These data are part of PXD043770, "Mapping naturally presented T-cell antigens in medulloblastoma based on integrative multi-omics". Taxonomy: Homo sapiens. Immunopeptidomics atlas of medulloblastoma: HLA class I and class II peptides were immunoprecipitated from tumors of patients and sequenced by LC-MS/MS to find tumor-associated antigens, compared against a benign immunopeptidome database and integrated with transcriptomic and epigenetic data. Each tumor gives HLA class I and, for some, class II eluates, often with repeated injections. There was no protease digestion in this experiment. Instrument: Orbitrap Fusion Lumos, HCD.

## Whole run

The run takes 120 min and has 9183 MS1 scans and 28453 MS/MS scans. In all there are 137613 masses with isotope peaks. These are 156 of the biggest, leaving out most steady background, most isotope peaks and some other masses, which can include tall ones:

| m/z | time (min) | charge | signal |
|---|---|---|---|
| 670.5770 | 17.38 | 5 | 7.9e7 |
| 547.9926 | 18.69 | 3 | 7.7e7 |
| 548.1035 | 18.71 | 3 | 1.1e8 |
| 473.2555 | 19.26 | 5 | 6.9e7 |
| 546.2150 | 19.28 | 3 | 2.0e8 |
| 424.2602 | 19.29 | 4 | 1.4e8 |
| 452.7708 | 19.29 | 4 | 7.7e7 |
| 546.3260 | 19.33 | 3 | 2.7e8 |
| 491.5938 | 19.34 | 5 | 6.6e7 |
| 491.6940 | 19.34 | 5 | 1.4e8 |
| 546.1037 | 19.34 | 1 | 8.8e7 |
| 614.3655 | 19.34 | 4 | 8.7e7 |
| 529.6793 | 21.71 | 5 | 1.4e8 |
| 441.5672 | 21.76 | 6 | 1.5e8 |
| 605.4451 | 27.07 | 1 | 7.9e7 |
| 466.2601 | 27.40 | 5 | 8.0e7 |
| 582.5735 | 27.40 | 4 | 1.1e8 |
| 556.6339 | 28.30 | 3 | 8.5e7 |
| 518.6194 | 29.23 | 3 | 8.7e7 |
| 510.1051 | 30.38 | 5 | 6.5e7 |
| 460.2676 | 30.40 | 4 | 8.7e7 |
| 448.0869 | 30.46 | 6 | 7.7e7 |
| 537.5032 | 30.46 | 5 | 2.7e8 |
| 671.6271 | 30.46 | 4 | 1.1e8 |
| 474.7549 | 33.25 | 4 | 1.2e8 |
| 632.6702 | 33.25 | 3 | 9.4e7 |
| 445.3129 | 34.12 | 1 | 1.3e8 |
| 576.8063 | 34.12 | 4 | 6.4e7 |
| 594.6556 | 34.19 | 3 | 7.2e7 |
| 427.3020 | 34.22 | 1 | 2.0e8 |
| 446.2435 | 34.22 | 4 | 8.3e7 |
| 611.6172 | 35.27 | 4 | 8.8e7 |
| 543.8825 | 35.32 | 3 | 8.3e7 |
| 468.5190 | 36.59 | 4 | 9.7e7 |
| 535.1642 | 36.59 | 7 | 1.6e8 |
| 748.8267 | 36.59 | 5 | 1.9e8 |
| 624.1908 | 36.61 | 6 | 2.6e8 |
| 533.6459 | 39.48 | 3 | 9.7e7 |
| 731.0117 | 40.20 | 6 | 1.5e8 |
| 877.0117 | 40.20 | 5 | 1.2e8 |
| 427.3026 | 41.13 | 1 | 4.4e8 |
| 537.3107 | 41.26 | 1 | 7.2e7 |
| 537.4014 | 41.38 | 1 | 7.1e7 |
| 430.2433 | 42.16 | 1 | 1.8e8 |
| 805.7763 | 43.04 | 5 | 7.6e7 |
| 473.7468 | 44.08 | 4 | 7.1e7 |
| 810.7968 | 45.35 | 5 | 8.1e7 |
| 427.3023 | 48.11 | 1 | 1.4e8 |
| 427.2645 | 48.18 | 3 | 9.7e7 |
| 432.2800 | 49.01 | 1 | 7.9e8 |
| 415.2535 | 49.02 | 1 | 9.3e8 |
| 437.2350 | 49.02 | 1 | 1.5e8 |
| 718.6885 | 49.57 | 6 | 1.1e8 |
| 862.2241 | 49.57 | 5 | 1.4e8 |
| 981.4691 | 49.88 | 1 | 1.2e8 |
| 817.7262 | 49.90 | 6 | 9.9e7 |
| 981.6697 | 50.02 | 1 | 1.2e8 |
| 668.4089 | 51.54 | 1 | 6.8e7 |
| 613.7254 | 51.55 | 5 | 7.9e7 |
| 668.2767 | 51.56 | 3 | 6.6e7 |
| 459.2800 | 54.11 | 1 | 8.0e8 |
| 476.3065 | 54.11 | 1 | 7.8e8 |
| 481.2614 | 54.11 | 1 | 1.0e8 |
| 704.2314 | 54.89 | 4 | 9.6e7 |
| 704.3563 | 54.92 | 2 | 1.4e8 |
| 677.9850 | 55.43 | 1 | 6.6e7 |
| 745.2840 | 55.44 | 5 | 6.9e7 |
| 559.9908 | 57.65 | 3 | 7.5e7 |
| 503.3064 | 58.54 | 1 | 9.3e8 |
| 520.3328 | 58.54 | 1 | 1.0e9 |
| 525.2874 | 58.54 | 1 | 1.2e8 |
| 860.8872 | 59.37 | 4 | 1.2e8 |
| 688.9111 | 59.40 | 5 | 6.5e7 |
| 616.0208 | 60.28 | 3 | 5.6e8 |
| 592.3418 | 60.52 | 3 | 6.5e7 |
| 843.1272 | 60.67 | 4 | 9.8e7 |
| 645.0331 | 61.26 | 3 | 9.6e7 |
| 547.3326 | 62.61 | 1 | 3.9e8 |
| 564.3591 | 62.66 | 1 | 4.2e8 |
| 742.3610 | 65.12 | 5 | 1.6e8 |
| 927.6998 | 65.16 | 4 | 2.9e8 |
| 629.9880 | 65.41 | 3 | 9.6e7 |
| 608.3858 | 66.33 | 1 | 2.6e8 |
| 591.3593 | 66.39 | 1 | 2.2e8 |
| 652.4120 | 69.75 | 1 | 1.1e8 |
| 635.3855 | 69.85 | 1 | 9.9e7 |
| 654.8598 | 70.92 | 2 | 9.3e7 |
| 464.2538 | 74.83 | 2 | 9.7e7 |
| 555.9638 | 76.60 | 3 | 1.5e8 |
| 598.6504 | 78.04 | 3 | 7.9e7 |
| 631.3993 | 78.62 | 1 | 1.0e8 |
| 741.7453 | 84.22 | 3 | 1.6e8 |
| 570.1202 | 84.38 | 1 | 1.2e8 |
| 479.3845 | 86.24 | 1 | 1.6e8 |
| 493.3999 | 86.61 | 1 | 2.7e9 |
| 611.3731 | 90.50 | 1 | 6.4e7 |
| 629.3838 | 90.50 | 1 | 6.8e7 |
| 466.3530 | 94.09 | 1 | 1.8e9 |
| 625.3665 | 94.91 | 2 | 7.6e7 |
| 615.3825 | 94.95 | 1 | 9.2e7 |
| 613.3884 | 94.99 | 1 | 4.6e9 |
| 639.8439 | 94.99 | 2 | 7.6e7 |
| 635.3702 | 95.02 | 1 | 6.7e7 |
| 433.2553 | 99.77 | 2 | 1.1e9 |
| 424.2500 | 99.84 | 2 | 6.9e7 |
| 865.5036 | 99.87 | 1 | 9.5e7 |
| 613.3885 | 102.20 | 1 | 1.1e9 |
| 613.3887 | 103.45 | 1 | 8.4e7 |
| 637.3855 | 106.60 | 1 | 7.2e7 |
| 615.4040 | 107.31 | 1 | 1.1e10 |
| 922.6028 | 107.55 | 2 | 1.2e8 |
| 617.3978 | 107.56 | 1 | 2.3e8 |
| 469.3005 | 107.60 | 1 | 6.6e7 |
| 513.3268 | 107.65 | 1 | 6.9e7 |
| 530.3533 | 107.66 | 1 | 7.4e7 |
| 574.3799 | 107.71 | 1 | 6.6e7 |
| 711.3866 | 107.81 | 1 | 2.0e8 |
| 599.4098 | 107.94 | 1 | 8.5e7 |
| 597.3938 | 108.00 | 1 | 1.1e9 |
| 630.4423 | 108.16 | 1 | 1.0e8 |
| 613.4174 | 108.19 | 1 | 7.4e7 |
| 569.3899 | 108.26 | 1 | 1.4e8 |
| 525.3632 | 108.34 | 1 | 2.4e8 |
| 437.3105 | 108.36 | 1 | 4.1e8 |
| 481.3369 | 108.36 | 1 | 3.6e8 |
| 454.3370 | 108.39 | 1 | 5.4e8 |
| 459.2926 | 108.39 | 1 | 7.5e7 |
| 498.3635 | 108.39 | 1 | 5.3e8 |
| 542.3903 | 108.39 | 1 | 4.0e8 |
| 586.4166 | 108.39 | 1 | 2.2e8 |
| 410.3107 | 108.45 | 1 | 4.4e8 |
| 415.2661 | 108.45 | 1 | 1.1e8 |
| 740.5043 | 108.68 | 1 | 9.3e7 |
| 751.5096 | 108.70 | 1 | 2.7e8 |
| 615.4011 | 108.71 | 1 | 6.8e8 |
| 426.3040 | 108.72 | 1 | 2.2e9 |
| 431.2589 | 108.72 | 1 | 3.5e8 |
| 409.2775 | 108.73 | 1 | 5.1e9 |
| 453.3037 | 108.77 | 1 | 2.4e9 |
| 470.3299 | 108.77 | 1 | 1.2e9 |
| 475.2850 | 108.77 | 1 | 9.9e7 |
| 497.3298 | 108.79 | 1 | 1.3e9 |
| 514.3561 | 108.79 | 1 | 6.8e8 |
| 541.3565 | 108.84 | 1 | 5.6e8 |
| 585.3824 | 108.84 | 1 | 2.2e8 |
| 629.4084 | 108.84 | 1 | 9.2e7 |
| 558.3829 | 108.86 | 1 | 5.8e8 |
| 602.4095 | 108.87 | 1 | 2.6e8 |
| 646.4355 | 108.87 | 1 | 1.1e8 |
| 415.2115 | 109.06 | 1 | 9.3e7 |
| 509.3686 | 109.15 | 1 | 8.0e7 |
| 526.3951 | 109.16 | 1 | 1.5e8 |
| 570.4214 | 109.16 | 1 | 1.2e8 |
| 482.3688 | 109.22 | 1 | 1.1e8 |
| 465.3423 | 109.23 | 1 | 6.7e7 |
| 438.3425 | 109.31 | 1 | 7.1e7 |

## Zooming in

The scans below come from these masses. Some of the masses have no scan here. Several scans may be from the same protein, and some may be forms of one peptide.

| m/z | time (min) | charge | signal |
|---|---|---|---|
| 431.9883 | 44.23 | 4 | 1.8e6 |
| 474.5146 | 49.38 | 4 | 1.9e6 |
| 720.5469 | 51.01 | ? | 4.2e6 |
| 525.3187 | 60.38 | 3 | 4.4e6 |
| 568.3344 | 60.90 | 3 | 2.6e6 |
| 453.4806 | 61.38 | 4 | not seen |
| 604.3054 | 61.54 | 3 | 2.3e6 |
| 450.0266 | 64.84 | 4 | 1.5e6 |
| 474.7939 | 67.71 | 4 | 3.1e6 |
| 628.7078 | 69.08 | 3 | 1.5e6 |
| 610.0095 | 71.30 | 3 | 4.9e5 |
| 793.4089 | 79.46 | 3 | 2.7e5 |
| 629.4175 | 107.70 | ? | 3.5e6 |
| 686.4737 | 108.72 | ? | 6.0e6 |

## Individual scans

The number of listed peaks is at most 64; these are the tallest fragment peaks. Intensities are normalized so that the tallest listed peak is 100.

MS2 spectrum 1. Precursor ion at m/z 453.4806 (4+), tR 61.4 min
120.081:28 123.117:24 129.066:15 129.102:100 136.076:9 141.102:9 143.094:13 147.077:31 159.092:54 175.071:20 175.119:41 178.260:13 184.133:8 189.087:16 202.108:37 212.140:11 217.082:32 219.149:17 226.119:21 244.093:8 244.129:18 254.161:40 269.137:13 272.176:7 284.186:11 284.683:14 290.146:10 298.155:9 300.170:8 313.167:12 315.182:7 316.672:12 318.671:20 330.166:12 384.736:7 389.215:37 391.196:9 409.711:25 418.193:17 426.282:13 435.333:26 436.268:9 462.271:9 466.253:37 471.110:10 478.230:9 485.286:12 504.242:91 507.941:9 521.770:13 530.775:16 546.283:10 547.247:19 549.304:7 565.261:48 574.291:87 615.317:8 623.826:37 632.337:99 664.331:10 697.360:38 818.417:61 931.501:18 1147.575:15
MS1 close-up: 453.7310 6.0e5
Best candidate: SSDKFVSELWKDVDR [99%]
Marked peaks: y1 +R (175.119); y2 +D (290.146); y3 +V (389.215); y4 +D (504.242); y5 +K (632.337); y5^2+ (316.672); y6 +W (818.417); y6^2+ (409.711); y7 +L (931.501); y7^2+ (466.253); y8^2+ +E (530.775); y9 +S (1147.575); y9^2+ (574.291); y10^2+ +V (623.826); y11^2+ +F (697.360); y12^3+ +K (507.941); y13^3+ +D (546.283); b2 +SS (175.071); b4 +DK (418.193); b5 +F (565.261); b6 +V (664.331); y8-H2O^2+ (521.770); b5-H2O (547.247); a2 (147.077); int SE-CO (189.087); int SE (217.082); int DK (244.129); int LW-CO (272.176); int LW (300.170); int WK (315.182); int SEL (330.166); int DKF (391.196); int KFVS (462.271); int SDKF (478.230); immonium F (120.081); immonium W (159.092)

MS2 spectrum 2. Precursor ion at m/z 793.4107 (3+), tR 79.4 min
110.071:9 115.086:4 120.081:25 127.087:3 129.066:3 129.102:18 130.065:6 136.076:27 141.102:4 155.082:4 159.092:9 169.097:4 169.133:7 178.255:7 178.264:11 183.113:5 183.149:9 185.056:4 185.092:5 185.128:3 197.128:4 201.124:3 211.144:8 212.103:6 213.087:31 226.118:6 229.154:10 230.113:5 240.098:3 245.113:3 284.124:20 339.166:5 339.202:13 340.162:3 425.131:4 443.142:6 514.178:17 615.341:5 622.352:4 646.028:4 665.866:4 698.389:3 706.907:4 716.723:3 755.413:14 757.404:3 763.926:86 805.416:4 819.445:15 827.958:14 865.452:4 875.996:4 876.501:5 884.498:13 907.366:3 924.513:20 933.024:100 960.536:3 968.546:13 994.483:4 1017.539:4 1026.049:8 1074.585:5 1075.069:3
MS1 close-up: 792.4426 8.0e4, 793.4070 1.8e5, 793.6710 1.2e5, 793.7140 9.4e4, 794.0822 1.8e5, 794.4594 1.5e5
Best candidate: DDPDAPLQPVTPLQLFEGRRN [90%]
Marked peaks: y10^2+ (615.341); y11^2+ +T (665.866); y13^2+ +PV (763.926); y14^2+ +Q (827.958); y15^2+ +L (884.498); y16^2+ +P (933.024); y17^2+ +A (968.546); y18^2+ +D (1026.049); y19^2+ +P (1074.585); y19^3+ (716.723); b4 (443.142); b5 +A (514.178); y13-NH3^2+ (755.413); y14-NH3^2+ (819.445); y16-NH3^2+ (924.513); y18-NH3^2+ (1017.539); b4-H2O (425.131); int AP-CO (141.102); int AP (169.097); int PV-CO (169.133); int VT-H2O (183.113); int PL-CO (183.149); int DP-CO (185.092); int PV (197.128); int VT (201.124); int PL (211.144); int DP (213.087); int QP (226.118); int PDA (284.124); int PLQ (339.202); immonium F (120.081)

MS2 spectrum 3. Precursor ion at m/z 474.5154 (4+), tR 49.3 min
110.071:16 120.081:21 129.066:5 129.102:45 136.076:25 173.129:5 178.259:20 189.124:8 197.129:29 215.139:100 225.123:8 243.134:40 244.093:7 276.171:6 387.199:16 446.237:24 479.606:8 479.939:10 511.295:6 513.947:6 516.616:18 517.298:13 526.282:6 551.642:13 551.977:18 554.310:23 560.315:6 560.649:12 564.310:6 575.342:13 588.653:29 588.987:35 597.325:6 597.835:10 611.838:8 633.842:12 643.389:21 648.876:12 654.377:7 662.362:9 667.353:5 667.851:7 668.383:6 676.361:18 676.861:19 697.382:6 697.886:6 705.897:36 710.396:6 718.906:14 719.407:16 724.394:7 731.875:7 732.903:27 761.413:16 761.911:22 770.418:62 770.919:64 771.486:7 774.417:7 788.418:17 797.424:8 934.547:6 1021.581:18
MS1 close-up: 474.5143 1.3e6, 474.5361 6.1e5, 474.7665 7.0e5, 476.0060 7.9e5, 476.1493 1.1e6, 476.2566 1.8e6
Best candidate: IEIENFKSYKGRQIIG [99%]
Marked peaks: y2 +IG (189.124); y6 (643.389); y7 +K (771.486); y8 +Y (934.547); y9 +S (1021.581); y9^2+ (511.295); y10^2+ +K (575.342); y11^2+ +F (648.876); y12^2+ +N (705.897); y13^2+ +E (770.418); y13^3+ (513.947); y14^3+ +I (551.642); b2 +IE (243.134); b13^2+ (797.424); y12-NH3^2+ (697.382); y13-H2O^2+ (761.413); y13-NH3^2+ (761.911); b2-H2O (225.123); b12-H2O^2+ (724.394); b13-H2O^2+ (788.418); a2 (215.139); int EN (244.093); int FK (276.171); immonium F (120.081); immonium Y (136.076); y14^3+ iso1 (551.977); y12-NH3^2+ iso1 (697.886); y13^2+ iso1 (770.919)

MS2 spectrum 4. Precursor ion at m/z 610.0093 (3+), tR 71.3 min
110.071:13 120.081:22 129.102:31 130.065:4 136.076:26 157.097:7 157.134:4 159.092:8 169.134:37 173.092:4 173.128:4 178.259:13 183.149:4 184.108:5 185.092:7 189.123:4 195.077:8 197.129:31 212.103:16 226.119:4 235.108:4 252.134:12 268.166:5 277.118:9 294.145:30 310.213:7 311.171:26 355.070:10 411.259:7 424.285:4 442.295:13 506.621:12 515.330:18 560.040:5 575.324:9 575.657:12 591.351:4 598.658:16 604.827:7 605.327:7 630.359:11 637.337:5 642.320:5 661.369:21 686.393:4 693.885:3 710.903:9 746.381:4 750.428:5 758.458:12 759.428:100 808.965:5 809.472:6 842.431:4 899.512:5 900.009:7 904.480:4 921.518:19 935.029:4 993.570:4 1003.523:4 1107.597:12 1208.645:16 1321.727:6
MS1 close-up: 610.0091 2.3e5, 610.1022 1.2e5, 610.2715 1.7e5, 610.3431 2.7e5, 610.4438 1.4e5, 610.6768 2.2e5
Best candidate: NPVPVITWYKDNRLL [99%]
Marked peaks: y4 (515.330); y5 +D (630.359); y6 +K (758.458); y7 +Y (921.518); y8 +W (1107.597); y9 +T (1208.645); y9^2+ (604.827); y10 +I (1321.727); y10^2+ (661.369); y11^2+ +V (710.903); y12^2+ +P (759.428); y12^3+ (506.621); y13^2+ +V (808.965); b2 +NP (212.103); b3 +V (311.171); y12-H2O^2+ (750.428); b2-NH3 (195.077); b3-NH3 (294.145); a2 (184.108); int PV-CO (169.134); int PV (197.129); int PVI (310.213); int PVIT (411.259); immonium Y (136.076); immonium W (159.092); y9^2+ iso1 (605.327); y13^2+ iso1 (809.472)

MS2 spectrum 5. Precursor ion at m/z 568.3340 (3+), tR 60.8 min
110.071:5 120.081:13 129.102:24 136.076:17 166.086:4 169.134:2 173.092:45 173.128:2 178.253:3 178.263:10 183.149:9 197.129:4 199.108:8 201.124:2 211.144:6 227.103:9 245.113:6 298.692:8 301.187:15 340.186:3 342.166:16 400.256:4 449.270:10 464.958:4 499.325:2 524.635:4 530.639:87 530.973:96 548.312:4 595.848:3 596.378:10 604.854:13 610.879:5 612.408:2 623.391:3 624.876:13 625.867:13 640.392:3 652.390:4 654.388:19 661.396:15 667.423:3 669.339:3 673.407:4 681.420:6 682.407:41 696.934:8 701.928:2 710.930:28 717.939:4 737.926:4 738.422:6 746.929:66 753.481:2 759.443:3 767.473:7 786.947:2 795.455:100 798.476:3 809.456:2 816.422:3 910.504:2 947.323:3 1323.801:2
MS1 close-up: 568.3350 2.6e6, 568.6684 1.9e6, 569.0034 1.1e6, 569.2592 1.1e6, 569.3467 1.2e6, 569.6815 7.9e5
Best candidate: LPEISSIRRVPLPPE [99%]
Marked peaks: y2 +PE (245.113); y3 +P (342.166); y11^2+ (625.867); y12^2+ +I (682.407); y13^2+ +E (746.929); y14^2+ +P (795.455); y14^3+ (530.639); b2 +LP (211.144); b3 +E (340.186); b11^2+ (624.876); b12^2+ +L (681.420); y2-H2O (227.103); y12-H2O^2+ (673.407); y13-H2O^2+ (737.926); y13-NH3^2+ (738.422); y14-NH3^2+ (786.947); a2 (183.149); y14^3+ iso1 (530.973)

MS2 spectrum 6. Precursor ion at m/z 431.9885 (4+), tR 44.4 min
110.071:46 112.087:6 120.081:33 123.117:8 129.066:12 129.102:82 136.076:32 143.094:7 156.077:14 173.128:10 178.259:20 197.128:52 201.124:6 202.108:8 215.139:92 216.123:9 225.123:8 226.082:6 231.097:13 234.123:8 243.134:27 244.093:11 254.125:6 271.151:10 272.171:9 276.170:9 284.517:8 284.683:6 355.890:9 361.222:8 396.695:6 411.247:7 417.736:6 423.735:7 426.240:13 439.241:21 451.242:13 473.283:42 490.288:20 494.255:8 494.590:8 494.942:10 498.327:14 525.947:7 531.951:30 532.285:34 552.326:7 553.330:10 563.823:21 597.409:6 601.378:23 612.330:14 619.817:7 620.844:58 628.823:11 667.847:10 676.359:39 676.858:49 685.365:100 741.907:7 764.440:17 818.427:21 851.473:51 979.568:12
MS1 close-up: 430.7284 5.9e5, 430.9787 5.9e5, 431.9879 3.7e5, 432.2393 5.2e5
Compared with scan 3, the neutral mass is about 170.11 Da lighter. The peaks in common include scan 3's b2. Moved by the same mass, divided by the ion's charge: scan 3's y6 to 473.283 (y4 here), y7 to 601.378 (y5 here), y8 to 764.440 (y6 here), y9 to 851.473 (y7 here), y9^2+ to 426.240 (y7^2+ here).
Best candidate: IEIENFKSYKGRQI [99%]
Marked peaks: y4 (473.283); y5 +K (601.378); y6 +Y (764.440); y7 +S (851.473); y7^2+ (426.240); y8 +K (979.568); y8^2+ (490.288); y9^2+ +F (563.823); y10^2+ +N (620.844); y11^2+ +E (685.365); y12^2+ +I (741.907); y12^3+ (494.942); b2 +IE (243.134); b13^3+ (531.951); y10-NH3^2+ (612.330); y11-H2O^2+ (676.359); y11-NH3^2+ (676.858); b2-H2O (225.123); a2 (215.139); int EN-H2O (226.082); int EN (244.093); int FK (276.170); immonium R-NH3 (112.087); immonium F (120.081); immonium Y (136.076); b13^3+ iso1 (532.285)

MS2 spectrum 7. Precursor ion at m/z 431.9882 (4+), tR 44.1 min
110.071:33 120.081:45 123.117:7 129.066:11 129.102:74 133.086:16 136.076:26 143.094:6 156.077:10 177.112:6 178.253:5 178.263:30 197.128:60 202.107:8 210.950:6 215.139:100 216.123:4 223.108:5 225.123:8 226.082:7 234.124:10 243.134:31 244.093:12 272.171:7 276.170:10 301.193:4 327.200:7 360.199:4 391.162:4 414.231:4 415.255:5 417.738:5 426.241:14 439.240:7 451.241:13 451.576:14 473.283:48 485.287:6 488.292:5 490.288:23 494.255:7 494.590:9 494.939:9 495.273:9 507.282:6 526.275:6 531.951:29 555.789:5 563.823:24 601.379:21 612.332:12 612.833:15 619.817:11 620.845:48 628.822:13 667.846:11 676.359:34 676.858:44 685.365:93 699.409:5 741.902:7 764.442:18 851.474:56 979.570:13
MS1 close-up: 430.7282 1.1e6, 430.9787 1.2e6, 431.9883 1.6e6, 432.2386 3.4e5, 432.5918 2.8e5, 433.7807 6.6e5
The same precursor as scan 6 and at about the same time. Recurring here: that scan's y7^2+, y8, y8^2+, y9^2+, y10^2+, y11^2+, y12^2+ and y12^3+.
Best candidate: IEIENFKSYKGRQI [99%]
Marked peaks: y4 (473.283); y5 +K (601.379); y5^2+ (301.193); y6 +Y (764.442); y7 +S (851.474); y7^2+ (426.241); y8 +K (979.570); y8^2+ (490.288); y9^2+ +F (563.823); y10^2+ +N (620.845); y10^3+ (414.231); y11^2+ +E (685.365); y12^2+ +I (741.902); y12^3+ (494.939); b2 +IE (243.134); b13^3+ (531.951); y10-NH3^2+ (612.332); y11-H2O^2+ (676.359); y11-NH3^2+ (676.858); b2-H2O (225.123); a2 (215.139); int EN-H2O (226.082); int EN (244.093); int FK (276.170); int ENF (391.162); immonium F (120.081); immonium Y (136.076); y12^3+ iso1 (495.273); y10-NH3^2+ iso1 (612.833)

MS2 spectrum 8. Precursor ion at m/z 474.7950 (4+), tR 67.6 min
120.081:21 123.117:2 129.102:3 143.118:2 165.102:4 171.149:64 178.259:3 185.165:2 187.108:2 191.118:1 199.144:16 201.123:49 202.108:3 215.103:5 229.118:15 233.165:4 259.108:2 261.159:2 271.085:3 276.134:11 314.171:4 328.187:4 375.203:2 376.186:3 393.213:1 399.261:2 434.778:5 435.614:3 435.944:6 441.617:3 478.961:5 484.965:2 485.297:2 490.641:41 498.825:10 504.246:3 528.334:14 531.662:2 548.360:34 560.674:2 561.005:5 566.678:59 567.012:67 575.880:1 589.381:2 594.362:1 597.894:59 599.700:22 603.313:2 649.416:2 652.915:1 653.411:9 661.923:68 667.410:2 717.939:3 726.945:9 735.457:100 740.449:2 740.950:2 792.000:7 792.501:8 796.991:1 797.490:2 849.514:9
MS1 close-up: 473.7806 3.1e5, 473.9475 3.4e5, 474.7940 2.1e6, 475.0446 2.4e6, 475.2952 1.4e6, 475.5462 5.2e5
Best candidate: VVDIFQVVKALRKARPG [99%]
Marked peaks: y3^2+ +RPG (165.102); y7^2+ (399.261); y8^2+ +A (434.778); y9^2+ +K (498.825); y10^2+ +V (548.360); y11^2+ +V (597.894); y12^2+ +Q (661.923); y12^3+ (441.617); y13^2+ +F (735.457); y13^3+ (490.641); y14^2+ +I (792.000); y15^2+ +D (849.514); y15^3+ (566.678); y16^3+ +V (599.700); b2 +VV (199.144); b3 +D (314.171); y11-NH3^2+ (589.381); y12-NH3^2+ (653.411); y13-NH3^2+ (726.945); a2 (171.149); int VD-CO (187.108); int DI-CO (201.123); int VD (215.103); int DI (229.118); int IF-CO (233.165); int IF (261.159); int FQ (276.134); int VDI (328.187); int FQV (375.203); int DIF (376.186); int DIFQ (504.246); immonium F (120.081); y15^3+ iso1 (567.012); y14^2+ iso1 (792.501)

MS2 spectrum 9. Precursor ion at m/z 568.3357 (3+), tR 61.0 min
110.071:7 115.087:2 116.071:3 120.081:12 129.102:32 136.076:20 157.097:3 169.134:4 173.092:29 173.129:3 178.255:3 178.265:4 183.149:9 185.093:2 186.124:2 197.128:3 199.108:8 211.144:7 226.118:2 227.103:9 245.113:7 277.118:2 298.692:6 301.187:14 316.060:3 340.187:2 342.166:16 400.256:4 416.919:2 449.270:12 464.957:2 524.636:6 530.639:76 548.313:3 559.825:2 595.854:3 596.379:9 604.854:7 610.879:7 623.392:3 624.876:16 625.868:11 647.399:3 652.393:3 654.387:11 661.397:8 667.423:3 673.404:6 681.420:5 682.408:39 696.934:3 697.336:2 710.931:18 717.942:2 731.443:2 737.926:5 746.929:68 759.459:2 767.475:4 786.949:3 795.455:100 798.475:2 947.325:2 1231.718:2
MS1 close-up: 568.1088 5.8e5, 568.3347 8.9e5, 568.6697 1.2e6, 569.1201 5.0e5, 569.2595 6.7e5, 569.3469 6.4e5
The same precursor as scan 5 and at about the same time. Recurring here: scan 5's b12^2+, y2, y3, y11^2+, y12^2+, y13^2+, y14^2+ and y14^3+.
Best candidate: LPEISSIRRVPLPPE [99%]
Marked peaks: y2 +PE (245.113); y3 +P (342.166); y11^2+ (625.868); y12^2+ +I (682.408); y13^2+ +E (746.929); y14^2+ +P (795.455); y14^3+ (530.639); b2 +LP (211.144); b3 +E (340.187); b11^2+ (624.876); b12^2+ +L (681.420); y2-H2O (227.103); y12-H2O^2+ (673.404); y13-H2O^2+ (737.926); y14-NH3^2+ (786.949); b11-NH3 (1231.718); a2 (183.149); int VP-CO (169.134); int VP (197.128)

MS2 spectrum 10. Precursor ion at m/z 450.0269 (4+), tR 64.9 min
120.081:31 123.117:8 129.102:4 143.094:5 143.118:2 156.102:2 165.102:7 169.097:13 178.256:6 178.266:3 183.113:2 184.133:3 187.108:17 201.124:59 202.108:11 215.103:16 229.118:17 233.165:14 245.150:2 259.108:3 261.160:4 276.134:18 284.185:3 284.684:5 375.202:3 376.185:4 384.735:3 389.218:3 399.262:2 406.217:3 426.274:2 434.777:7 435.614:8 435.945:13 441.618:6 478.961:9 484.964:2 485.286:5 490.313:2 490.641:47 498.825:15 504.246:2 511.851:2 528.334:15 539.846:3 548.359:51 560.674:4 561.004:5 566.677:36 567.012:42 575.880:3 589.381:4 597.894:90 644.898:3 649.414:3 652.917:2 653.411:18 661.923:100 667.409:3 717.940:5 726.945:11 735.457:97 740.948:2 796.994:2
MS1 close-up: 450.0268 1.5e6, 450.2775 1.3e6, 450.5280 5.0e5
Compared with scan 8, this peptide measures about 99.07 Da lighter. The peaks in common include scan 8's y9^2+, y10^2+, y11^2+, y12^2+, y12^3+, y13^2+, y13^3+ and y15^3+. Shifted by that mass: that scan's b3 to 215.103 (b2 here).
Best candidate: VDIFQVVKALRKARPG [99%]
Marked peaks: y3^2+ +RPG (165.102); y7^2+ (399.262); y8^2+ +A (434.777); y9^2+ +K (498.825); y10^2+ +V (548.359); y11^2+ +V (597.894); y12^2+ +Q (661.923); y12^3+ (441.618); y13^2+ +F (735.457); y13^3+ (490.641); y15^3+ +DI (566.677); b2 +VD (215.103); y10-NH3^2+ (539.846); y11-NH3^2+ (589.381); y12-NH3^2+ (653.411); y13-NH3^2+ (726.945); a2 (187.108); int DI-CO (201.124); int DI (229.118); int IF-CO (233.165); int IF (261.160); int FQ (276.134); int FQV (375.202); int DIF (376.185); int IFQ (389.218); int DIFQ (504.246); immonium F (120.081); y15^3+ iso1 (567.012)

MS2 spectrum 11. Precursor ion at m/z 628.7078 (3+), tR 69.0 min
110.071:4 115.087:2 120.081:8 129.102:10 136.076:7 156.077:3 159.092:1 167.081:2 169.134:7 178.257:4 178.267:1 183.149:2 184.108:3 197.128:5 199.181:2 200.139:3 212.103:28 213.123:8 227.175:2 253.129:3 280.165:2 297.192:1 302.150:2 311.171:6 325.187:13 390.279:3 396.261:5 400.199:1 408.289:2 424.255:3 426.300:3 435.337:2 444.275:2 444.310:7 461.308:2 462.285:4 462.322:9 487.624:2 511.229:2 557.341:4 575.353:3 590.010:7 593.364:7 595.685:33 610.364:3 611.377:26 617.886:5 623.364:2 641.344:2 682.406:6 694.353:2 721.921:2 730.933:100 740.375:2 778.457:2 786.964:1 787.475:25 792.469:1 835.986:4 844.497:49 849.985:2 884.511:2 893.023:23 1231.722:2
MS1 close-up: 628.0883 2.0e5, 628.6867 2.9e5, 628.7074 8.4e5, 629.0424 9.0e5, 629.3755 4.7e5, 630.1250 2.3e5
Best candidate: VPNLPEISSIRRVPLPP [90%]
Marked peaks: y2 +PP (213.123); y11^2+ (617.886); y12^2+ +E (682.406); y13^2+ +P (730.933); y14^2+ +L (787.475); y15^2+ +N (844.497); y16^2+ +P (893.023); y16^3+ (595.685); b2 +VP (197.128); b3 +N (311.171); b4 +L (424.255); y13-H2O^2+ (721.921); y15-NH3^2+ (835.986); y16-NH3^2+ (884.511); a2 (169.134); a4 (396.261); int PN-CO (184.108); int PN (212.103); int PNL (325.187)

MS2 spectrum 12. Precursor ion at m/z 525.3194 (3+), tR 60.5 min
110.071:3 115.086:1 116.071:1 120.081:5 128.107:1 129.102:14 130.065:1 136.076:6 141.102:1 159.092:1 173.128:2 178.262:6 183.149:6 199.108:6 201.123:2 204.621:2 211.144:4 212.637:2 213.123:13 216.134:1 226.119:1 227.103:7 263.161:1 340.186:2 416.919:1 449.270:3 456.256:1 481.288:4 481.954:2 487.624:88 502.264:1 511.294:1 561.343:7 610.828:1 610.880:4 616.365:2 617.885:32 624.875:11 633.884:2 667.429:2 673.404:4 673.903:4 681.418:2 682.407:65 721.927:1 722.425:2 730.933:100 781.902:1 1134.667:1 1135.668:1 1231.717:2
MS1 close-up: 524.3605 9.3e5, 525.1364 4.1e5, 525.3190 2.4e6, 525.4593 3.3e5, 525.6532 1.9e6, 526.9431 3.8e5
Relative to scan 5, this peptide measures about 129.04 Da lighter. Recurring here: that scan's b2, b3, b11^2+ and b12^2+. Moved by the same mass, divided by the ion's charge: scan 5's y2 to 116.071 (y1 here), y3 to 213.123 (y2 here), y11^2+ to 561.343 (y10^2+ here), y12^2+ to 617.885 (y11^2+ here), y13^2+ to 682.407 (y12^2+ here).
Best candidate: LPEISSIRRVPLPP [99%]
Marked peaks: y1 +P (116.071); y2 +P (213.123); y10^2+ (561.343); y11^2+ +I (617.885); y12^2+ +E (682.407); y13^2+ +P (730.933); y13^3+ (487.624); b2 +LP (211.144); b3 +E (340.186); b11^2+ (624.875); b12^2+ +L (681.418); y12-H2O^2+ (673.404); y13-H2O^2+ (721.927); y13-NH3^2+ (722.425); b10-NH3 (1134.667); b11-NH3 (1231.717); b11-NH3^2+ (616.365); a2 (183.149); int IS-CO (173.128); int PE-CO (199.108); int IS (201.123); int PE (227.103); y12-H2O^2+ iso1 (673.903); b10-NH3 iso1 (1135.668)

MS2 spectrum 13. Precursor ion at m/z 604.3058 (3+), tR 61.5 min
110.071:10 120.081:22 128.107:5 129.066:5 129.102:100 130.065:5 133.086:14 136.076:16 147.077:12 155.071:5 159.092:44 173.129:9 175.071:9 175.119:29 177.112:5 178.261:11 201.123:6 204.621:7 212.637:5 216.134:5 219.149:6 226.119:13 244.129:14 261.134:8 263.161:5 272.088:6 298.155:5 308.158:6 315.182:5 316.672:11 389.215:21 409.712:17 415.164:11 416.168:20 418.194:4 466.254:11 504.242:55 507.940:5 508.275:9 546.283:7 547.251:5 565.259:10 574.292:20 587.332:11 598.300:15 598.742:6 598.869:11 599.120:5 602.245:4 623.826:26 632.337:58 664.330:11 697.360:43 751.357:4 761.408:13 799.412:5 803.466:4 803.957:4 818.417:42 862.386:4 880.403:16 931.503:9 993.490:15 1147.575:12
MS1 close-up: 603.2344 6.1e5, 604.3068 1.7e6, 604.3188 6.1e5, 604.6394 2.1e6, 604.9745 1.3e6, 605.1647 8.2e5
The same neutral mass as scan 1, in a different charge state and at about the same time. The peaks in common include scan 1's y7, y7^2+, y9, y9^2+, y10^2+, y11^2+, y12^3+ and y13^3+.
Best candidate: SSDKFVSELWKDVDR [99%]
Marked peaks: y1 +R (175.119); y3 +VD (389.215); y4 +D (504.242); y5 +K (632.337); y5^2+ (316.672); y6 +W (818.417); y6^2+ (409.712); y7 +L (931.503); y7^2+ (466.254); y9 +SE (1147.575); y9^2+ (574.292); y10^2+ +V (623.826); y11^2+ +F (697.360); y12^2+ +K (761.408); y12^3+ (507.940); y13^3+ +D (546.283); b2 +SS (175.071); b4 +DK (418.194); b5 +F (565.259); b6 +V (664.330); b7 +S (751.357); b8 +E (880.403); b9 +L (993.490); y5-NH3^2+ (308.158); b3-H2O (272.088); b5-H2O (547.251); a2 (147.077); prec-H2O^3+ (598.300); int DK-CO (216.134); int DK (244.129); int WK (315.182); immonium F (120.081); immonium W (159.092); y12^3+ iso1 (508.275)

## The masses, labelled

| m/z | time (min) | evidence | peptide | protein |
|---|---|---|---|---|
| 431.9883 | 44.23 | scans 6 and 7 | IEIENFKSYKGRQI | SMC1A |
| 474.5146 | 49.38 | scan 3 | IEIENFKSYKGRQIIG | SMC1A |
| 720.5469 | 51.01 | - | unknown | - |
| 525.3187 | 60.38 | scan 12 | LPEISSIRRVPLPP | NUP155 |
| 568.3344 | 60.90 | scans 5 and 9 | LPEISSIRRVPLPPE | NUP155 |
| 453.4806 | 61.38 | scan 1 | SSDKFVSELWKDVDR | MYH9 |
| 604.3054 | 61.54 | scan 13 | SSDKFVSELWKDVDR | MYH9 |
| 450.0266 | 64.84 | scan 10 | VDIFQVVKALRKARPG | PTPRC |
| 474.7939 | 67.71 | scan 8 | VVDIFQVVKALRKARPG | PTPRC |
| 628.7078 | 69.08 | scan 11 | VPNLPEISSIRRVPLPP | NUP155 |
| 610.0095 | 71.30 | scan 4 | NPVPVITWYKDNRLL | HMCN1 |
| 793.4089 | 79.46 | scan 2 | DDPDAPLQPVTPLQLFEGRRN | C4A (or a close relative) |
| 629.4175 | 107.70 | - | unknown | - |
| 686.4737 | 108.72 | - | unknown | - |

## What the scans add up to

- Scans 3, 6 and 7: 2 peptides of Structural maintenance of chromosomes protein 1A (SMC1A, Q14683). These scans cover residues 7-22 of its 1233 residues.
- Scans 5, 9, 11 and 12: 3 peptides of Nuclear pore complex protein Nup155 (NUP155, O75694). These scans cover residues 75-92 of its 1391 residues.
- Scans 8 and 10: 2 peptides of Receptor-type tyrosine-protein phosphatase C (PTPRC, P08575). These scans cover residues 1194-1210 of its 1306 residues.